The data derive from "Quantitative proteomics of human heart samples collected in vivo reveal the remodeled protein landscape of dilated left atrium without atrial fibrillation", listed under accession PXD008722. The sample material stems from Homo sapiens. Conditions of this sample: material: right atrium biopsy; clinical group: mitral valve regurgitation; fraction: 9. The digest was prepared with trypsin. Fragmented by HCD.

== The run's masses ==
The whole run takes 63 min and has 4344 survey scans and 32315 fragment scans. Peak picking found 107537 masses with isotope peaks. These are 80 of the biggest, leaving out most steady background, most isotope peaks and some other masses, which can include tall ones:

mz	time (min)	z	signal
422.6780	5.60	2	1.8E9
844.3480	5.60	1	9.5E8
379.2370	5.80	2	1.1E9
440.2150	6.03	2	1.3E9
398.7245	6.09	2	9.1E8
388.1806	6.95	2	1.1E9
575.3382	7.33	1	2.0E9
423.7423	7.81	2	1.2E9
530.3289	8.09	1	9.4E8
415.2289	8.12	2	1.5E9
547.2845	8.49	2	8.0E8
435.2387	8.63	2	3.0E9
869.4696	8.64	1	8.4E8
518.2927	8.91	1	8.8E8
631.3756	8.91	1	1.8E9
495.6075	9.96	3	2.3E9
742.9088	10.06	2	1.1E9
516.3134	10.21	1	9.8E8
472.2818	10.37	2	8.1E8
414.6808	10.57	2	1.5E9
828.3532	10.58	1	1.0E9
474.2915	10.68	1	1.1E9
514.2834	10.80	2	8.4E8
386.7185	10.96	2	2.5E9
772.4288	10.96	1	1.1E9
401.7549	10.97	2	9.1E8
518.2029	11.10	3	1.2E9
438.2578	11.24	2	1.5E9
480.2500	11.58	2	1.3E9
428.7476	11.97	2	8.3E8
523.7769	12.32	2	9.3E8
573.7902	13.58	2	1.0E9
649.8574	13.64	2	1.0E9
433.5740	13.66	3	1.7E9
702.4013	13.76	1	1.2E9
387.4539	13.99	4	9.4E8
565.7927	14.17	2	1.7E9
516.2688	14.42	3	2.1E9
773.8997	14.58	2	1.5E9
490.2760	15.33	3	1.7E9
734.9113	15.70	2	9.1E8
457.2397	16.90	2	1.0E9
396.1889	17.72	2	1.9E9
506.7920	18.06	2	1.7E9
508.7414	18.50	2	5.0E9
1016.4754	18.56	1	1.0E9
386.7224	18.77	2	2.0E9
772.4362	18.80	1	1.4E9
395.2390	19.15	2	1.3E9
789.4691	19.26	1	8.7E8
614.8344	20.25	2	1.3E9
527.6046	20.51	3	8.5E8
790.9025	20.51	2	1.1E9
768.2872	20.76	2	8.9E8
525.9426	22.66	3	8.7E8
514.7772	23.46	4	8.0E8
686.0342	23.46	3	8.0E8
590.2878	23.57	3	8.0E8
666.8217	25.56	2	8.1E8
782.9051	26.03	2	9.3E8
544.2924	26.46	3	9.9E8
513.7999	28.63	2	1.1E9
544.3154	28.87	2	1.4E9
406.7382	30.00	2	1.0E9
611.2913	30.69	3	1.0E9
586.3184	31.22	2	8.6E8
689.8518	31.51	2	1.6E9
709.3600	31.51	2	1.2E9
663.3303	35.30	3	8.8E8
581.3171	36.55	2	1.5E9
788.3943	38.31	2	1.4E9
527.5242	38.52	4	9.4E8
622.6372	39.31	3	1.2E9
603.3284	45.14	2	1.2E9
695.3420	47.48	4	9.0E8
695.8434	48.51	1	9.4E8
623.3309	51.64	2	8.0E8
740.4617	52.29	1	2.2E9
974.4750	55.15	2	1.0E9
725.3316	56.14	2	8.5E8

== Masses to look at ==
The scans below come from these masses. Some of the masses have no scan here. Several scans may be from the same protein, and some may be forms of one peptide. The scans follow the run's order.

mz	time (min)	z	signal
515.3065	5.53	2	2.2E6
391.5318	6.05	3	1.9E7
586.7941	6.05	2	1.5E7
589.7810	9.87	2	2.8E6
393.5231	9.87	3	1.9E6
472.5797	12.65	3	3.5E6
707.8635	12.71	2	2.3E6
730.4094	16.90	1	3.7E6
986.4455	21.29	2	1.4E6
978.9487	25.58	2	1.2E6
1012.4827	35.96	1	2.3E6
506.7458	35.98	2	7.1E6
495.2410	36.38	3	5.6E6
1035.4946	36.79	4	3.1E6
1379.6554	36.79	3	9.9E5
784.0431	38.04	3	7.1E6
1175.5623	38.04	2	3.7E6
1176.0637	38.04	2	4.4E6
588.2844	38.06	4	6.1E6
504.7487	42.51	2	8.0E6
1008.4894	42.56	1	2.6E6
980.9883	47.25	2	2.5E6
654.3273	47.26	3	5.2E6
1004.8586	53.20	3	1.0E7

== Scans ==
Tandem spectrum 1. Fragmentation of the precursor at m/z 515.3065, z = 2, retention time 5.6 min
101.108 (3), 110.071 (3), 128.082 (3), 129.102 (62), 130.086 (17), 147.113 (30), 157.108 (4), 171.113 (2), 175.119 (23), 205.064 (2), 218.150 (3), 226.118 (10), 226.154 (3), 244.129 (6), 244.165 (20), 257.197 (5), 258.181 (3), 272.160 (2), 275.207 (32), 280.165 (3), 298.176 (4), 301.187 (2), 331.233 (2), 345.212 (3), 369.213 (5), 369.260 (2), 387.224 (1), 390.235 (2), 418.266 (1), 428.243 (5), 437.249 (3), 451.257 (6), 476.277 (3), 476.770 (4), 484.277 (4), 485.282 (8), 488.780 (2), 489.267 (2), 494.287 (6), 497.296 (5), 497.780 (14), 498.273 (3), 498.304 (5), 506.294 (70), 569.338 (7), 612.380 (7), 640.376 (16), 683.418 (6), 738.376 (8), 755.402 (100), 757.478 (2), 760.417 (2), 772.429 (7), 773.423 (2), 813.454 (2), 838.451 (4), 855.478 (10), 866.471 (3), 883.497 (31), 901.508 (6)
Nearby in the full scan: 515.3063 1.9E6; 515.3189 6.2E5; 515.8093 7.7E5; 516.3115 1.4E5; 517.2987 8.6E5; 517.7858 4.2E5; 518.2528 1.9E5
Interpreted peaks: {"147.113": "y1 +K", "275.207": "y2 +K", "390.235": "y3 +N[Deamidated]", "760.417": "y7", "369.260": "b3 +RIV", "498.304": "b4 +E", "569.338": "b5 +A", "640.376": "b6 +A", "755.402": "b7 +N[Deamidated]", "883.497": "b8 +K", "129.102": "y1-H2O", "130.086": "y1-NH3", "257.197": "y2-H2O", "258.181": "y2-NH3", "738.376": "b7-NH3", "866.471": "b8-NH3", "612.380": "a6", "506.294": "p-H2O(2+)", "244.129": "int N[Deamidated]K", "101.108": "imm. K"}
Best hit: RIVEAAN[Deamidated]KK, 0.99
Protein: NADH dehydrogenase [ubiquinone] 1 alpha subcomplex assembly factor 2 (NDUFAF2, Q8N183)

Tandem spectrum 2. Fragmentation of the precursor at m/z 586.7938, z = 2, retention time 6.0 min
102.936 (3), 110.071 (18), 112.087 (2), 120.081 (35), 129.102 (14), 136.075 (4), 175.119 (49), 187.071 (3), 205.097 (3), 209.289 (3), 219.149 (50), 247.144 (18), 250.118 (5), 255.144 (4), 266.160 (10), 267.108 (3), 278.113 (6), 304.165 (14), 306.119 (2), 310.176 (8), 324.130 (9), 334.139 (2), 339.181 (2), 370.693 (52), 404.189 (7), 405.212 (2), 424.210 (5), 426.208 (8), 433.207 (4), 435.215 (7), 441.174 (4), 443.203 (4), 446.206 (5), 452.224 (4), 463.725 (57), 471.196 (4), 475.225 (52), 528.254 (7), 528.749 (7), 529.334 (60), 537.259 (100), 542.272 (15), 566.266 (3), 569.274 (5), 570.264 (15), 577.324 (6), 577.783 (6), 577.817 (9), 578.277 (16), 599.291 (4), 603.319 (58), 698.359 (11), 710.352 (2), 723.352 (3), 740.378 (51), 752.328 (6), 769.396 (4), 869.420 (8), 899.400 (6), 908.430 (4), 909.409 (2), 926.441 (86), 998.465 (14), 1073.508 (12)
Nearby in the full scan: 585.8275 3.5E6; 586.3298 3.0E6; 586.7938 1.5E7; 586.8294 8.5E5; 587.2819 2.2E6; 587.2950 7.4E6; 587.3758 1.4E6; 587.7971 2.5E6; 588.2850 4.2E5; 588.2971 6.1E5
Interpreted peaks: {"175.119": "y1 +R", "404.189": "y3 +ND", "475.225": "y4 +A", "603.319": "y5 +K", "740.378": "y6 +H", "370.693": "y6(2+)", "869.420": "y7 +E", "435.215": "y7(2+)", "926.441": "y8 +G", "463.725": "y8(2+)", "1073.508": "y9 +F", "537.259": "y9(2+)", "247.144": "b2 +VF", "304.165": "b3 +G", "433.207": "b4 +E", "570.264": "b5 +H", "698.359": "b6 +K", "769.396": "b7 +A", "998.465": "b9 +ND", "723.352": "y6-NH3", "426.208": "y7-H2O(2+)", "908.430": "y8-H2O", "909.409": "y8-NH3", "528.254": "y9-H2O(2+)", "528.749": "y9-NH3(2+)", "219.149": "a2", "405.212": "a4", "542.272": "a5", "577.783": "p-H2O(2+)", "578.277": "p-NH3(2+)", "187.071": "int GE", "205.097": "int FG", "266.160": "int HK", "267.108": "int EH", "306.119": "int GEH-H2O", "324.130": "int GEH", "334.139": "int FGE", "452.224": "int GEHK", "471.196": "int FGEH", "110.071": "imm. H", "112.087": "imm. R-NH3", "120.081": "imm. F"}
Best hit: VFGEHKANDR, 0.99
Protein: Methylmalonyl-CoA mutase, mitochondrial (MMUT, P22033)

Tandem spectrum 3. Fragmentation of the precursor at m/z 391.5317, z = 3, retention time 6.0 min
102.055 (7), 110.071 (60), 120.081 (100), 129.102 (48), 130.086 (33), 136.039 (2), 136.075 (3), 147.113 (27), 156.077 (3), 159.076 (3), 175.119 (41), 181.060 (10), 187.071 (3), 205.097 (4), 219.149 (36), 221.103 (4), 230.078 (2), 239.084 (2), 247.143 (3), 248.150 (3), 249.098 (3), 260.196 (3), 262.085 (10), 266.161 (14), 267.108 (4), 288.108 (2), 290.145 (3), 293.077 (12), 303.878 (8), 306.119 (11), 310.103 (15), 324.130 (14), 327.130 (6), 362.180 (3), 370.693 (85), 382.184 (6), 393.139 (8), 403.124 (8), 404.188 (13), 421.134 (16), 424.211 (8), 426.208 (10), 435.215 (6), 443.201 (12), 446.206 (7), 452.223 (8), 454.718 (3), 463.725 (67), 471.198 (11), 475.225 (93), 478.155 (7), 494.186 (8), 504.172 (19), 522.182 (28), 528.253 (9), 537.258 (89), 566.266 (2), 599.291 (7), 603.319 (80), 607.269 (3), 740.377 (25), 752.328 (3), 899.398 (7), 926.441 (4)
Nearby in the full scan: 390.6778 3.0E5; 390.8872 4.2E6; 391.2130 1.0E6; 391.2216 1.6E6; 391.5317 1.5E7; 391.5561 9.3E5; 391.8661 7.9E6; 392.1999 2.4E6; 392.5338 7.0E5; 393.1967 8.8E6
The same neutral mass as scan 2, at another charge and at about the same time. Shared peaks include scan 2's y4, y5, y6, y6(2+), y7(2+), y8, y8(2+) and y9(2+).
Interpreted peaks: {"175.119": "y1 +R", "290.145": "y2 +D", "404.188": "y3 +N", "475.225": "y4 +A", "603.319": "y5 +K", "740.377": "y6 +H", "370.693": "y6(2+)", "435.215": "y7(2+) +E", "926.441": "y8 +G", "463.725": "y8(2+)", "537.258": "y9(2+) +F", "247.143": "b2 +VF", "362.180": "y6-NH3(2+)", "426.208": "y7-H2O(2+)", "454.718": "y8-H2O(2+)", "528.253": "y9-H2O(2+)", "219.149": "a2", "159.076": "int GE-CO", "187.071": "int GE", "205.097": "int FG", "230.078": "int ND", "249.098": "int EH-H2O", "266.161": "int HK", "267.108": "int EH", "306.119": "int GEH-H2O", "324.130": "int GEH", "452.223": "int GEHK", "471.198": "int FGEH", "102.055": "imm. E", "110.071": "imm. H", "120.081": "imm. F"}
Best hit: VFGEHKANDR, 0.99
Protein: Methylmalonyl-CoA mutase, mitochondrial (MMUT, P22033)

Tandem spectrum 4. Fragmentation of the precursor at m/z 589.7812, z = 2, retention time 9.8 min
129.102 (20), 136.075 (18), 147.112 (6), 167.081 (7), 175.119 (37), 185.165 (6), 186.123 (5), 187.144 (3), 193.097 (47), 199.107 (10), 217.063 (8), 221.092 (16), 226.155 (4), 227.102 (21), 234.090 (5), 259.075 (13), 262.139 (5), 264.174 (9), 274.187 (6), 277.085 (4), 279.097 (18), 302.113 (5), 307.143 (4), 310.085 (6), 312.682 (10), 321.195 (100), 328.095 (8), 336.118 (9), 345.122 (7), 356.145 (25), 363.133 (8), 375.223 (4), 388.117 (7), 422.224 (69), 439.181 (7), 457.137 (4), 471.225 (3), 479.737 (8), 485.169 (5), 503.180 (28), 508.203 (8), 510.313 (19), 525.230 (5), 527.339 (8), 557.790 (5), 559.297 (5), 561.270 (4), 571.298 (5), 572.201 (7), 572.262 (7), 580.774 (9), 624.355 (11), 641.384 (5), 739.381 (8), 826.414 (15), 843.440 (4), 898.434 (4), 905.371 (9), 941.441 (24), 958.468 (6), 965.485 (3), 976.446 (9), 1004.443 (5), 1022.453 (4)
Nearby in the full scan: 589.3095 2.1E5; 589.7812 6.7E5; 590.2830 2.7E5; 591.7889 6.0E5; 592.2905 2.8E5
Interpreted peaks: {"175.119": "y1 +R", "274.187": "y2 +V", "527.339": "y4 +PR", "641.384": "y5 +N", "321.195": "y5(2+)", "843.440": "y7 +SD", "422.224": "y7(2+)", "958.468": "y8 +D", "479.737": "y8(2+)", "561.270": "y9(2+) +Y", "221.092": "b2 +GY", "336.118": "b3 +D", "905.371": "b8", "1004.443": "b9 +V", "510.313": "y4-NH3", "624.355": "y5-NH3", "312.682": "y5-NH3(2+)", "739.381": "y6-NH3", "826.414": "y7-NH3", "941.441": "y8-NH3", "471.225": "y8-NH3(2+)", "193.097": "a2", "976.446": "a9", "580.774": "p-H2O(2+)", "279.097": "int YD", "136.075": "imm. Y"}
Best hit: GYDSDNPRVR, 0.99
Protein: Methylmalonyl-CoA mutase, mitochondrial (MMUT, P22033)

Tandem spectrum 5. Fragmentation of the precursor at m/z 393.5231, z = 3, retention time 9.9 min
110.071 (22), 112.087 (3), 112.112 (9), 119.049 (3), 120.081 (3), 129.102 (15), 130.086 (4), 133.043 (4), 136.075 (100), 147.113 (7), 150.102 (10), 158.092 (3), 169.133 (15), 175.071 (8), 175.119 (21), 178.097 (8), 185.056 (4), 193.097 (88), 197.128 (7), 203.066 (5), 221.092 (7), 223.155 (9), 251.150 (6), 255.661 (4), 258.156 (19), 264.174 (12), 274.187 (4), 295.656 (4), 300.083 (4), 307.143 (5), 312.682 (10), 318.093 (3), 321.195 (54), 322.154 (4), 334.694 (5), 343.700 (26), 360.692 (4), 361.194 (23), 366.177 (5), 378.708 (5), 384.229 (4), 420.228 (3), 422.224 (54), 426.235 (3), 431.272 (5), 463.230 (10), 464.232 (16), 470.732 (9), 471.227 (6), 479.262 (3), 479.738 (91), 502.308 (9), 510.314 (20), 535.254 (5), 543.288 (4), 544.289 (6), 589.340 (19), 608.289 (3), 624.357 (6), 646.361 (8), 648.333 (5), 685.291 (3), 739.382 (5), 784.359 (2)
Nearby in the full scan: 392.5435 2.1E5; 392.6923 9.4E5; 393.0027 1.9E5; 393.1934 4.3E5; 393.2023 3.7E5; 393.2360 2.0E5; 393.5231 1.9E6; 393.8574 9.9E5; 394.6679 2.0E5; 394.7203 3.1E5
Same neutral mass as scan 4, in a different charge state and at about the same time. The peaks in common include that scan's b2, y1, y2, y5(2+), y7(2+) and y8(2+).
Interpreted peaks: {"175.119": "y1 +R", "274.187": "y2 +V", "264.174": "y4(2+) +PR", "321.195": "y5(2+) +N", "378.708": "y6(2+) +D", "422.224": "y7(2+) +S", "479.738": "y8(2+) +D", "221.092": "b2 +GY", "158.092": "y1-NH3", "510.314": "y4-NH3", "255.661": "y4-NH3(2+)", "624.357": "y5-NH3", "312.682": "y5-NH3(2+)", "739.382": "y6-NH3", "470.732": "y8-H2O(2+)", "471.227": "y8-NH3(2+)", "193.097": "a2", "175.071": "int DS-CO", "185.056": "int DS-H2O", "203.066": "int DS", "300.083": "int DSD-H2O", "318.093": "int DSD", "112.087": "imm. R-NH3", "136.075": "imm. Y"}
Best hit: GYDSDNPRVR, 0.99
Protein: Methylmalonyl-CoA mutase, mitochondrial (MMUT, P22033)

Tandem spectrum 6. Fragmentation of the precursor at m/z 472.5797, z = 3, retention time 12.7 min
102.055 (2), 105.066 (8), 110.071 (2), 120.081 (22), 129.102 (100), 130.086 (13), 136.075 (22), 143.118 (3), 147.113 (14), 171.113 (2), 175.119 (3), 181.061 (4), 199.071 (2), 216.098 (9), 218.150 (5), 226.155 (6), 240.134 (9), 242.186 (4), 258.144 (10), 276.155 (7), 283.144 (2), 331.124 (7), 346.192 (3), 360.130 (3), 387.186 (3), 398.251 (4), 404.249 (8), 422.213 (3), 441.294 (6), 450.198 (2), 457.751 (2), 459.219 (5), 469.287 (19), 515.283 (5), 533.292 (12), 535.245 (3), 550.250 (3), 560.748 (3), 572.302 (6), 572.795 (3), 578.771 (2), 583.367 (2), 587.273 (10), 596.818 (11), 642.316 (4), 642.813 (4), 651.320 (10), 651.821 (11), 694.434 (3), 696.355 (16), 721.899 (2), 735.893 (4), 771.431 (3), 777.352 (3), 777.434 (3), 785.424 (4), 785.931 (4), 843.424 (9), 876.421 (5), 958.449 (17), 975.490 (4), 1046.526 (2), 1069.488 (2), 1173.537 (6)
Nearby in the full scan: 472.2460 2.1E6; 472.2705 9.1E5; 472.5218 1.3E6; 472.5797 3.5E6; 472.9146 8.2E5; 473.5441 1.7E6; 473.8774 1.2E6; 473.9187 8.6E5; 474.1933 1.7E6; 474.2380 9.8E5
Interpreted peaks: {"147.113": "y1 +K", "276.155": "y2 +E", "404.249": "y3 +K", "533.292": "y4 +E", "696.355": "y5 +Y", "843.424": "y6 +F", "422.213": "y6(2+)", "958.449": "y7 +D", "1173.537": "y9 +SQ", "587.273": "y9(2+)", "651.320": "y10(2+) +K", "242.186": "b2 +IK", "572.302": "b5 +SQD", "129.102": "y1-H2O", "130.086": "y1-NH3", "258.144": "y2-H2O", "515.283": "y4-H2O", "1069.488": "y8-NH3", "535.245": "y8-NH3(2+)", "642.316": "y10-H2O(2+)", "642.813": "y10-NH3(2+)", "216.098": "int SQ", "331.124": "int SQD", "387.186": "int EKE", "459.219": "int KSQD", "550.250": "int YEKE", "102.055": "imm. E", "120.081": "imm. F", "136.075": "imm. Y", "651.821": "y10(2+) isotope"}
Best hit: IKSQDFYEKEK via the M+1 peak, 0.99
Protein: NADH dehydrogenase [ubiquinone] 1 alpha subcomplex assembly factor 2 (NDUFAF2, Q8N183)

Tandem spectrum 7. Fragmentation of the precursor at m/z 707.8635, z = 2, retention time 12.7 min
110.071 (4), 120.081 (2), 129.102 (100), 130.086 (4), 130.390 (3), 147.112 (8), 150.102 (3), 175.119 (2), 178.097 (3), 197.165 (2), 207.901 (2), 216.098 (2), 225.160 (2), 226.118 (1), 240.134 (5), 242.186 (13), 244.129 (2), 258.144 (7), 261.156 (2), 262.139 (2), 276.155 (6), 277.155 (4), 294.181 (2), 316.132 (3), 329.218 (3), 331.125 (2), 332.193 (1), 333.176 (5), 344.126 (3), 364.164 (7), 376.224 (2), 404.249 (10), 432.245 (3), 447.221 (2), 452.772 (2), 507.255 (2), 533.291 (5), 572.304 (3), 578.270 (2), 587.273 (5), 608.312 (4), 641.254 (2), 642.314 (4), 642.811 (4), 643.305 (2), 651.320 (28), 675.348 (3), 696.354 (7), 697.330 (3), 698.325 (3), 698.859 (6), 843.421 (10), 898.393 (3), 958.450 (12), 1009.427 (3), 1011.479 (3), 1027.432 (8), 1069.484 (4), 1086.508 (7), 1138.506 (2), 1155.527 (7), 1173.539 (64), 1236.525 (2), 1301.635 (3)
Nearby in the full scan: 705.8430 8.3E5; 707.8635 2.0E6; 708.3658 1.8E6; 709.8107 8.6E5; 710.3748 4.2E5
Interpreted peaks: {"147.112": "y1 +K", "276.155": "y2 +E", "404.249": "y3 +K", "533.291": "y4 +E", "696.354": "y5 +Y", "843.421": "y6 +F", "958.450": "y7 +D", "1086.508": "y8 +Q", "1173.539": "y9 +S", "587.273": "y9(2+)", "1301.635": "y10 +K", "651.320": "y10(2+)", "242.186": "b2 +IK", "329.218": "b3 +S", "572.304": "b5 +QD", "1011.479": "b8 +FYE", "129.102": "y1-H2O", "130.086": "y1-NH3", "258.144": "y2-H2O", "1069.484": "y8-NH3", "1155.527": "y9-H2O", "578.270": "y9-H2O(2+)", "642.314": "y10-H2O(2+)", "642.811": "y10-NH3(2+)", "225.160": "b2-NH3", "698.859": "p-H2O(2+)", "216.098": "int SQ", "331.125": "int SQD", "120.081": "imm. F"}
Best hit: IKSQDFYEKEK, 0.99
Protein: NADH dehydrogenase [ubiquinone] 1 alpha subcomplex assembly factor 2 (NDUFAF2, Q8N183)

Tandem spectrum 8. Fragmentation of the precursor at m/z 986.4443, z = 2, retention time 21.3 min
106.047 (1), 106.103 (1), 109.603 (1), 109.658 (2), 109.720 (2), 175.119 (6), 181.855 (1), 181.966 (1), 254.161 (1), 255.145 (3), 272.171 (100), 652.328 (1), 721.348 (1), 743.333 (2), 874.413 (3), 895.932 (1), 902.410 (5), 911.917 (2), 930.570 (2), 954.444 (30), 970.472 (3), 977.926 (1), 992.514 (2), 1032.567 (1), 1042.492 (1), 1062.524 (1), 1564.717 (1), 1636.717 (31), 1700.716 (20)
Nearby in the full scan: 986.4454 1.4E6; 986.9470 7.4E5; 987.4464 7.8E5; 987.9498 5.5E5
Interpreted peaks: {"175.119": "y1 +R", "272.171": "y2 +P", "992.514": "y9", "1700.716": "b14", "254.161": "y2-H2O", "255.145": "y2-NH3", "1636.717": "b14-CH4SO", "954.444": "p-CH4SO(2+)", "977.926": "p-NH3(2+)"}
Best hit: IREM[Oxidation]C[Carbamidomethyl]NC[Carbamidomethyl]PPLSNPDPR, 0.60
Protein: Metalloendopeptidase OMA1, mitochondrial (OMA1, Q96E52), if the peptide is right

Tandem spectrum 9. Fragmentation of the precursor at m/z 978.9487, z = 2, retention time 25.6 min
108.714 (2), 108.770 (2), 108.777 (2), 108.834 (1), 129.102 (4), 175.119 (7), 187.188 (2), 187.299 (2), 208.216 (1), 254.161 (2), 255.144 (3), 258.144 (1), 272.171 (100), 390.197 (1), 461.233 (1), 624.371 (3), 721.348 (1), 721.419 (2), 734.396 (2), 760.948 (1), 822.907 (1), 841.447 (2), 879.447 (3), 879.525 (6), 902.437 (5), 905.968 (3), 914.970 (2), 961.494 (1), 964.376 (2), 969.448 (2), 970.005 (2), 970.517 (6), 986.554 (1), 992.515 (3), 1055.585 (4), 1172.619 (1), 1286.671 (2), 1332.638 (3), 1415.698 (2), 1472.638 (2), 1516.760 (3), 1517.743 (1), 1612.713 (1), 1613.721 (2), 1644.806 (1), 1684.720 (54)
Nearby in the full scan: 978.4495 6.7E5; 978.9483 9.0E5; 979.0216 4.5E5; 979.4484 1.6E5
Interpreted peaks: {"175.119": "y1 +R", "272.171": "y2 +P", "992.515": "y9", "964.376": "b7", "1472.638": "b12", "1684.720": "b14 +PD", "254.161": "y2-H2O", "255.144": "y2-NH3", "969.448": "p-H2O(2+)"}
Best hit: IREMC[Carbamidomethyl]NC[Carbamidomethyl]PPLSNPDPR via the M+1 peak, 0.80
Protein: Metalloendopeptidase OMA1, mitochondrial (OMA1, Q96E52), if the peptide is right

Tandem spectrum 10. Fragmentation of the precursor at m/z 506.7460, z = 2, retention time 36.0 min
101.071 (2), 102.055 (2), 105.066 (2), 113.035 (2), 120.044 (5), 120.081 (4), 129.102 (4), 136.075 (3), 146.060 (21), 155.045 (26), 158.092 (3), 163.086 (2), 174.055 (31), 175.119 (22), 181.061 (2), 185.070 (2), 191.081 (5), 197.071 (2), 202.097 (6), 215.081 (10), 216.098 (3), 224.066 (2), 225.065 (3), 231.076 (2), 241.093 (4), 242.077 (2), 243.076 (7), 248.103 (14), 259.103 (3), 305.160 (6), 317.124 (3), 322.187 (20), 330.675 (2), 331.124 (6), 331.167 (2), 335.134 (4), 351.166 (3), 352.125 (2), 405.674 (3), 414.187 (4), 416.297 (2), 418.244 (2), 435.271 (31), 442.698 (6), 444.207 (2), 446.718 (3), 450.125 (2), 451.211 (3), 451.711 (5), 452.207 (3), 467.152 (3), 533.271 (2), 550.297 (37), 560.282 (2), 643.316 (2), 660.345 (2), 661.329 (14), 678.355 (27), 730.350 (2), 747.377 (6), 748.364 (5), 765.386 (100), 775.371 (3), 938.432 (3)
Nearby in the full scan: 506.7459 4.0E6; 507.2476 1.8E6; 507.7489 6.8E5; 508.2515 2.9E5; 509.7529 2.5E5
Interpreted peaks: {"175.119": "y1 +R", "322.187": "y2 +F", "435.271": "y3 +L", "550.297": "y4 +D", "678.355": "y5 +Q", "765.386": "y6 +S", "248.103": "b2 +GW[Trp->Kynurenin]", "335.134": "b3 +S", "158.092": "y1-NH3", "305.160": "y2-NH3", "418.244": "y3-NH3", "533.271": "y4-NH3", "660.345": "y5-H2O", "661.329": "y5-NH3", "330.675": "y5-H2O(2+)", "331.167": "y5-NH3(2+)", "747.377": "y6-H2O", "748.364": "y6-NH3", "938.432": "y7-NH3", "317.124": "b3-H2O", "216.098": "int SQ", "331.124": "int SQD", "444.207": "int SQDL", "101.071": "imm. Q", "120.081": "imm. F"}
Best hit: GW[Trp->Kynurenin]SQDLFR, 0.90
Protein: NADH dehydrogenase [ubiquinone] 1 alpha subcomplex assembly factor 2 (NDUFAF2, Q8N183)

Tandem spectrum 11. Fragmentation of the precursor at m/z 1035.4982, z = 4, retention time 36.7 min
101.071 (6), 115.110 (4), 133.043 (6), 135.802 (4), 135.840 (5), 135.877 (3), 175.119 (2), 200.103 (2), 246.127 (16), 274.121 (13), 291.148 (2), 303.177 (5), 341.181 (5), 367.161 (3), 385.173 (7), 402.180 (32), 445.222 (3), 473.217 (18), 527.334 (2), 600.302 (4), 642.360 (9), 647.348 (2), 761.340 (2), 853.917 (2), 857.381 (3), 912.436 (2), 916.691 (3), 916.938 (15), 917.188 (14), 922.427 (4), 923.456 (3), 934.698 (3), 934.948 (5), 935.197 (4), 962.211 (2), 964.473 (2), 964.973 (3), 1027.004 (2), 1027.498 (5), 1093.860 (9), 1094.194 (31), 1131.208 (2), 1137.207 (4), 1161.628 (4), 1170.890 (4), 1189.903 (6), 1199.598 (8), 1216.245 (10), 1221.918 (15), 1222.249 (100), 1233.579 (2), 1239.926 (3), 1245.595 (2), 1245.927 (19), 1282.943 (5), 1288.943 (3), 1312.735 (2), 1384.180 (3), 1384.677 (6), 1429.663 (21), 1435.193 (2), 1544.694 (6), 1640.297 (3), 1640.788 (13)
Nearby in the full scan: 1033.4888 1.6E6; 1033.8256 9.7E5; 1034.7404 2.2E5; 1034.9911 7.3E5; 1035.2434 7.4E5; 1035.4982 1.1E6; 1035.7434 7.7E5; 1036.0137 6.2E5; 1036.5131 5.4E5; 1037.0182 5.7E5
Interpreted peaks: {"175.119": "y1 +R", "303.177": "y2 +Q", "761.340": "y6", "445.222": "y7(2+) +K", "1199.598": "y11", "600.302": "y11(2+)", "964.473": "y18(2+)", "1384.180": "y26(2+)", "1640.297": "y31(2+)", "1093.860": "y31(3+)", "1221.918": "y35(3+)", "1245.595": "y36(3+) +A", "274.121": "b2 +C[Carbamidomethyl]L", "402.180": "b3 +Q", "473.217": "b4 +A", "857.381": "b8", "133.043": "a1", "246.127": "a2", "385.173": "int PGTE", "101.071": "imm. Q", "964.973": "y18(2+) isotope", "1094.194": "y31(3+) isotope", "1222.249": "y35(3+) isotope", "1245.927": "y36(3+) isotope", "1384.677": "y26(2+) isotope", "1640.788": "y31(2+) isotope"}
Best hit: C[Carbamidomethyl]LQAPGTEPGEQTPEGARELSPLQESSSPGGVKAEEEQR via the M+3 peak, 0.85
Protein: Myosin light chain kinase 3 (MYLK3, Q32MK0)

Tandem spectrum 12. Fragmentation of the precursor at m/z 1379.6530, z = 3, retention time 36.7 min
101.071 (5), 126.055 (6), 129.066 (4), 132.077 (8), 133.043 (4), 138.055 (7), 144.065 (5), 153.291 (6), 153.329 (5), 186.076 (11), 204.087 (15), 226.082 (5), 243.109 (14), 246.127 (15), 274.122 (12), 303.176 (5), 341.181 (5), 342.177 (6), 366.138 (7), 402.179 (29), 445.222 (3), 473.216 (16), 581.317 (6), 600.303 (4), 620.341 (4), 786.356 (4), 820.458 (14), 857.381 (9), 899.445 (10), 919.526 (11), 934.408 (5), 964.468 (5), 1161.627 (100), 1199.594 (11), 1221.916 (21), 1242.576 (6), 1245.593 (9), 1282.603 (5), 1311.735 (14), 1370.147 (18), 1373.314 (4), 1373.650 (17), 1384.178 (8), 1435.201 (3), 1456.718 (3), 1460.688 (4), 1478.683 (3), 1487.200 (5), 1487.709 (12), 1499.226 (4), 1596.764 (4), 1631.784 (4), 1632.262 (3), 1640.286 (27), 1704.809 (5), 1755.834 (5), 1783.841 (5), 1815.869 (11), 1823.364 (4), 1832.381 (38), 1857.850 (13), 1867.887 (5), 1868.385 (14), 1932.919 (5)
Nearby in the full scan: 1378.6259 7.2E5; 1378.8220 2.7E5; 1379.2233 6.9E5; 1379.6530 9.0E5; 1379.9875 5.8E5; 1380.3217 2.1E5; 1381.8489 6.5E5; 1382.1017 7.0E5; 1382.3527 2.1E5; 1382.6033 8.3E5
Interpreted peaks: {"303.176": "y2 +QR", "445.222": "y7(2+)", "1199.594": "y11", "600.303": "y11(2+)", "1373.650": "y13 +SS", "1460.688": "y14 +S", "964.468": "y18(2+)", "1384.178": "y26(2+)", "1640.286": "y31(2+)", "1704.809": "y32(2+) +E", "1783.841": "y34(2+) +GT", "1832.381": "y35(2+) +P", "1867.887": "y36(2+) +A", "1245.593": "y36(3+)", "274.122": "b2 +C[Carbamidomethyl]L", "402.179": "b3 +Q", "473.216": "b4 +A", "857.381": "b8", "1631.784": "y31-NH3(2+)", "1823.364": "y35-H2O(2+)", "133.043": "a1", "246.127": "a2", "1373.314": "p-H2O(3+)", "101.071": "imm. Q", "1868.385": "y36(2+) isotope"}
Best hit: C[Carbamidomethyl]LQAPGTEPGEQTPEGARELSPLQESSSPGGVKAEEEQR via the M+1 peak, 0.90
Protein: Myosin light chain kinase 3 (MYLK3, Q32MK0)

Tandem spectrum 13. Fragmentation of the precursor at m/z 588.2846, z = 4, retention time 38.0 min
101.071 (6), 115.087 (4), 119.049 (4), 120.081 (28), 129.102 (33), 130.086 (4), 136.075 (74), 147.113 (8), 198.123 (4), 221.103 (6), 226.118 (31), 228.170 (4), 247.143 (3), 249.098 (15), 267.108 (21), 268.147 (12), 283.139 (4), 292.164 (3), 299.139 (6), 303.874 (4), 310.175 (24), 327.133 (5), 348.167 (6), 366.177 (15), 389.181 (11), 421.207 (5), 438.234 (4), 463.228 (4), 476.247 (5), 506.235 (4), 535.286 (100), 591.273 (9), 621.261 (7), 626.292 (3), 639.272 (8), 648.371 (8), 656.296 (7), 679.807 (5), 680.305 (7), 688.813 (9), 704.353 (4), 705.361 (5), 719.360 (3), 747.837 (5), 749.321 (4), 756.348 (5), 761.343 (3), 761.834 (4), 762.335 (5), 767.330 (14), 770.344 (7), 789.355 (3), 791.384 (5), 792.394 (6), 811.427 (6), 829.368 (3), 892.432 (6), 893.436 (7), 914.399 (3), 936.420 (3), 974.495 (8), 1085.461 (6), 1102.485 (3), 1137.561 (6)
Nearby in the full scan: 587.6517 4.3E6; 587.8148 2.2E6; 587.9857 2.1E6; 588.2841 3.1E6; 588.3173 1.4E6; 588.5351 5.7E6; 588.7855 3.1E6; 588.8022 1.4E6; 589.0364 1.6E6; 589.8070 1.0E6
Interpreted peaks: {"147.113": "y1 +K", "310.175": "y2 +Y", "438.234": "y3 +Q", "535.286": "y4 +P", "268.147": "y4(2+)", "648.371": "y5 +I", "811.427": "y6 +Y", "974.495": "y7 +Y", "1137.561": "y8 +Y", "792.394": "y12(2+)", "267.108": "b2 +EH", "366.177": "b3 +V", "639.272": "b6 +GTD", "767.330": "b7 +Q", "914.399": "b8 +F", "1085.461": "b10 +GN", "688.813": "b12(2+) +KY", "770.344": "b13(2+) +Y", "129.102": "y1-H2O", "130.086": "y1-NH3", "292.164": "y2-H2O", "421.207": "y3-NH3", "249.098": "b2-H2O", "348.167": "b3-H2O", "506.235": "b5-H2O", "621.261": "b6-H2O", "749.321": "b7-H2O", "679.807": "b12-H2O(2+)", "680.305": "b12-NH3(2+)", "761.343": "b13-H2O(2+)", "761.834": "b13-NH3(2+)", "198.123": "int PQ-CO", "226.118": "int PQ", "299.139": "int YY-CO", "327.133": "int YY", "389.181": "int PQY", "463.228": "int GNKY", "101.071": "imm. Q", "120.081": "imm. F", "136.075": "imm. Y", "762.335": "b13-NH3(2+) isotope"}
Best hit: EHVGTDQFGNKYYYIPQYK, 0.99
Protein: NADH dehydrogenase [ubiquinone] 1 alpha subcomplex assembly factor 2 (NDUFAF2, Q8N183)

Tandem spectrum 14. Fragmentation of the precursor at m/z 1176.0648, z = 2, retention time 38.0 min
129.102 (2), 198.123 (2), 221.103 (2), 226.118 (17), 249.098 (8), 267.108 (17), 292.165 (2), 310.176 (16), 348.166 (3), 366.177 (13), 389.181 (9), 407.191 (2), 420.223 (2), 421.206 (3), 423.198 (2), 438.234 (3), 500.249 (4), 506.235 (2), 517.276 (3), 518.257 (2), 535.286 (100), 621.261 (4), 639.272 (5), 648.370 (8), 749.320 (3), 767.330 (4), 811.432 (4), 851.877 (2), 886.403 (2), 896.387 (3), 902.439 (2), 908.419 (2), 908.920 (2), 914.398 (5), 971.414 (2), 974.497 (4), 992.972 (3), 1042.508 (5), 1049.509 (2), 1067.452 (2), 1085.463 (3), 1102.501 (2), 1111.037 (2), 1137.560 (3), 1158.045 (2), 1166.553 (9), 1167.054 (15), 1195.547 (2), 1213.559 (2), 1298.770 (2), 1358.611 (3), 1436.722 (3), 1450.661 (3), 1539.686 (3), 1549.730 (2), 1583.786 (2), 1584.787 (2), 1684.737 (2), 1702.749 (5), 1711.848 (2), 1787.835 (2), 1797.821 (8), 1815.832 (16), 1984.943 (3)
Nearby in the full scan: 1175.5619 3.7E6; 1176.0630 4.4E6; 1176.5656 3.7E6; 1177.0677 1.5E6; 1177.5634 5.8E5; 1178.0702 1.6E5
Interpreted peaks: {"310.176": "y2 +YK", "438.234": "y3 +Q", "535.286": "y4 +P", "648.370": "y5 +I", "811.432": "y6 +Y", "974.497": "y7 +Y", "1137.560": "y8 +Y", "1436.722": "y11 +GNK", "1583.786": "y12 +F", "1711.848": "y13 +Q", "1984.943": "y16 +GTD", "992.972": "y16(2+)", "1042.508": "y17(2+) +V", "1111.037": "y18(2+) +H", "267.108": "b2 +EH", "366.177": "b3 +V", "423.198": "b4 +G", "639.272": "b6 +TD", "767.330": "b7 +Q", "914.398": "b8 +F", "971.414": "b9 +G", "1085.463": "b10 +N", "1213.559": "b11 +K", "1539.686": "b13 +YY", "1702.749": "b14 +Y", "851.877": "b14(2+)", "1815.832": "b15 +I", "908.419": "b15(2+)", "1102.501": "b18(2+) +PQY", "129.102": "y1-H2O", "292.165": "y2-H2O", "420.223": "y3-H2O", "421.206": "y3-NH3", "517.276": "y4-H2O", "518.257": "y4-NH3", "249.098": "b2-H2O", "348.166": "b3-H2O", "506.235": "b5-H2O", "621.261": "b6-H2O", "749.320": "b7-H2O", "896.387": "b8-H2O", "1067.452": "b10-H2O", "1195.547": "b11-H2O", "1358.611": "b12-H2O", "1684.737": "b14-H2O", "1797.821": "b15-H2O", "886.403": "a8", "1787.835": "a15", "1166.553": "p-H2O(2+)", "1167.054": "p-NH3(2+)", "198.123": "int PQ-CO", "226.118": "int PQ", "389.181": "int PQY", "908.920": "b15(2+) isotope", "1584.787": "y12 isotope"}
Best hit: EHVGTDQFGNKYYYIPQYK via the M+1 peak, 0.99
Protein: NADH dehydrogenase [ubiquinone] 1 alpha subcomplex assembly factor 2 (NDUFAF2, Q8N183)

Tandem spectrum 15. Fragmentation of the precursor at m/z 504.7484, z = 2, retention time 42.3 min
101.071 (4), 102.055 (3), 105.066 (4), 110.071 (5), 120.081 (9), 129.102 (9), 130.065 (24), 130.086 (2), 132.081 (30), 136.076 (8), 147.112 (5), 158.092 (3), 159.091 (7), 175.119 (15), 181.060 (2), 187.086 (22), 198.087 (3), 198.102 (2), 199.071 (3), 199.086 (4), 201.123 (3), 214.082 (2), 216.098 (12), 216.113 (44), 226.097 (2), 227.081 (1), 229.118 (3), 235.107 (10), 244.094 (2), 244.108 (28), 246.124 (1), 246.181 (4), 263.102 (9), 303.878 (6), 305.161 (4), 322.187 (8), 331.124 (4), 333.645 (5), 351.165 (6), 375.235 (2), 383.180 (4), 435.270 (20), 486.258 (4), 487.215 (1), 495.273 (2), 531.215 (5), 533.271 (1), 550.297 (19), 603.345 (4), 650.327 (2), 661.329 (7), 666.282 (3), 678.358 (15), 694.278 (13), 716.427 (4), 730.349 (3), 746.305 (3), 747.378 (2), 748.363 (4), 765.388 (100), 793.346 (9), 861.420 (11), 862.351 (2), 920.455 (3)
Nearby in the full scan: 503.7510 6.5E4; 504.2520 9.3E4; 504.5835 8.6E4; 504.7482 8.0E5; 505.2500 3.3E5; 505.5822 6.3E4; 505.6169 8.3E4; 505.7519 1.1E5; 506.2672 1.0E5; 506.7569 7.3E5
Against scan 10, this peptide measures about 4.00 Da lighter. Shared peaks include that scan's y1, y2, y3, y4, y5 and y6. Moved by the same mass: scan 10's b2 to 244.108.
Interpreted peaks: {"175.119": "y1 +R", "322.187": "y2 +F", "435.270": "y3 +L", "550.297": "y4 +D", "678.358": "y5 +Q", "765.388": "y6 +S", "244.108": "b2 +GW", "158.092": "y1-NH3", "305.161": "y2-NH3", "533.271": "y4-NH3", "661.329": "y5-NH3", "747.378": "y6-H2O", "748.363": "y6-NH3", "226.097": "b2-H2O", "216.113": "a2", "198.087": "int SQ-H2O", "201.123": "int DL-CO", "216.098": "int SQ", "229.118": "int DL", "244.094": "int QD", "331.124": "int SQD", "101.071": "imm. Q", "120.081": "imm. F", "159.091": "imm. W"}
Best hit: GWSQDLFR, 0.99
Protein: NADH dehydrogenase [ubiquinone] 1 alpha subcomplex assembly factor 2 (NDUFAF2, Q8N183)

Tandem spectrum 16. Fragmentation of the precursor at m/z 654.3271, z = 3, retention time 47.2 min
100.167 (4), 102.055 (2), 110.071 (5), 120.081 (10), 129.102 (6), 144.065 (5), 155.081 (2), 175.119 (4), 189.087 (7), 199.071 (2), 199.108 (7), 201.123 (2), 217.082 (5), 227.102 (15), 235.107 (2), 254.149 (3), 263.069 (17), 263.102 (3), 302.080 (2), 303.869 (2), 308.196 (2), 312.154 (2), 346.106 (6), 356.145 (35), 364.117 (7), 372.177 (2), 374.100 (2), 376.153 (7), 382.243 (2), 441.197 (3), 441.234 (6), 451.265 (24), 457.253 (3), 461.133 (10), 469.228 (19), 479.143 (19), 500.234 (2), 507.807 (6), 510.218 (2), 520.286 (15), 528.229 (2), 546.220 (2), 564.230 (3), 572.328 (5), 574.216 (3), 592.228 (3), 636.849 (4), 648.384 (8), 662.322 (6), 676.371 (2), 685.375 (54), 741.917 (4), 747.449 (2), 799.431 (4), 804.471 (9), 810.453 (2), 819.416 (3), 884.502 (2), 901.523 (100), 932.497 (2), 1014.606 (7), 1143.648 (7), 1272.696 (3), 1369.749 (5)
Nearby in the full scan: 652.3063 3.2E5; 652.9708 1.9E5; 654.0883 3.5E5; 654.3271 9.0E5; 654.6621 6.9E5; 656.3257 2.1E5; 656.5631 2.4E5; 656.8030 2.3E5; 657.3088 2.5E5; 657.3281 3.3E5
Interpreted peaks: {"175.119": "y1 +R", "520.286": "y4 +PFT", "648.384": "y5 +K", "747.449": "y6 +V", "804.471": "y7 +G", "901.523": "y8 +P", "451.265": "y8(2+)", "1014.606": "y9 +L", "507.807": "y9(2+)", "1143.648": "y10 +E", "572.328": "y10(2+)", "1272.696": "y11 +E", "636.849": "y11(2+)", "1369.749": "y12 +P", "685.375": "y12(2+)", "741.917": "y13(2+) +L", "799.431": "y14(2+) +D", "217.082": "b2 +DT", "364.117": "b3 +M[Oxidation]", "479.143": "b4 +D", "592.228": "b5 +L", "884.502": "y8-NH3", "676.371": "y12-H2O(2+)", "199.071": "b2-H2O", "346.106": "b3-H2O", "461.133": "b4-H2O", "528.229": "b5-CH4SO", "574.216": "b5-H2O", "189.087": "a2", "564.230": "a5", "155.081": "int PG", "199.108": "int PE-CO", "227.102": "int PE", "254.149": "int PGV", "263.069": "int M[Oxidation]D", "356.145": "int PEE", "372.177": "int EEL", "376.153": "int M[Oxidation]DL", "382.243": "int PGVK", "469.228": "int LPEE", "102.055": "imm. E", "120.081": "imm. F"}
Best hit: DTM[Oxidation]DLPEELPGVKPFTR, 0.99
Protein: Methylmalonyl-CoA mutase, mitochondrial (MMUT, P22033)

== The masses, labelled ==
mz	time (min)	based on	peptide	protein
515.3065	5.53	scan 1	RIVEAAN[Deamidated]KK	NDUFAF2
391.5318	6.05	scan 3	VFGEHKANDR	MMUT
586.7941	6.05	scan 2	VFGEHKANDR	MMUT
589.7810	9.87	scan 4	GYDSDNPRVR	MMUT
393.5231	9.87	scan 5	GYDSDNPRVR	MMUT
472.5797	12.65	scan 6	IKSQDFYEKEK via the M+1 peak	NDUFAF2
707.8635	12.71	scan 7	IKSQDFYEKEK	NDUFAF2
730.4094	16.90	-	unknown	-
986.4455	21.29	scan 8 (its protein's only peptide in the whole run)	IREM[Oxidation]C[Carbamidomethyl]NC[Carbamidomethyl]PPLSNPDPR (uncertain)	OMA1, if the peptide is right (rests on one peptide)
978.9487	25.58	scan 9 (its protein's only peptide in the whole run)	IREMC[Carbamidomethyl]NC[Carbamidomethyl]PPLSNPDPR via the M+1 peak (uncertain)	OMA1, if the peptide is right (rests on one peptide)
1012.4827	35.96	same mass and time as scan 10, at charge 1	GW[Trp->Kynurenin]SQDLFR	NDUFAF2
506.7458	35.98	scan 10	GW[Trp->Kynurenin]SQDLFR	NDUFAF2
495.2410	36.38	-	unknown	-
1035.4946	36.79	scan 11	C[Carbamidomethyl]LQAPGTEPGEQTPEGARELSPLQESSSPGGVKAEEEQR via the M+3 peak	MYLK3
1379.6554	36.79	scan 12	C[Carbamidomethyl]LQAPGTEPGEQTPEGARELSPLQESSSPGGVKAEEEQR via the M+1 peak	MYLK3
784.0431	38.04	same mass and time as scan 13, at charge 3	EHVGTDQFGNKYYYIPQYK	NDUFAF2
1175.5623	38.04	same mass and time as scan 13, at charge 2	EHVGTDQFGNKYYYIPQYK	NDUFAF2
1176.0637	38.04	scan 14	EHVGTDQFGNKYYYIPQYK via the M+1 peak	NDUFAF2
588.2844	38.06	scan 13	EHVGTDQFGNKYYYIPQYK	NDUFAF2
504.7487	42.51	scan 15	GWSQDLFR	NDUFAF2
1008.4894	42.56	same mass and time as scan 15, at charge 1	GWSQDLFR	NDUFAF2
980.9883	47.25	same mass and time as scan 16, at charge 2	DTM[Oxidation]DLPEELPGVKPFTR	MMUT
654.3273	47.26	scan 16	DTM[Oxidation]DLPEELPGVKPFTR	MMUT
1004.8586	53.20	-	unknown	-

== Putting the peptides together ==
- Scans 1, 6, 7, 10, 13, 14 and 15: 4 peptides of NADH dehydrogenase [ubiquinone] 1 alpha subcomplex assembly factor 2 (NDUFAF2, Q8N183). These scans cover residues 2-9, 21-39, 50-58 and 100-110 of its 169 residues.
- Scans 2, 3, 4, 5 and 16: 3 peptides of Methylmalonyl-CoA mutase, mitochondrial (MMUT, P22033). These scans cover residues 77-93, 145-154 and 572-581 of its 750 residues.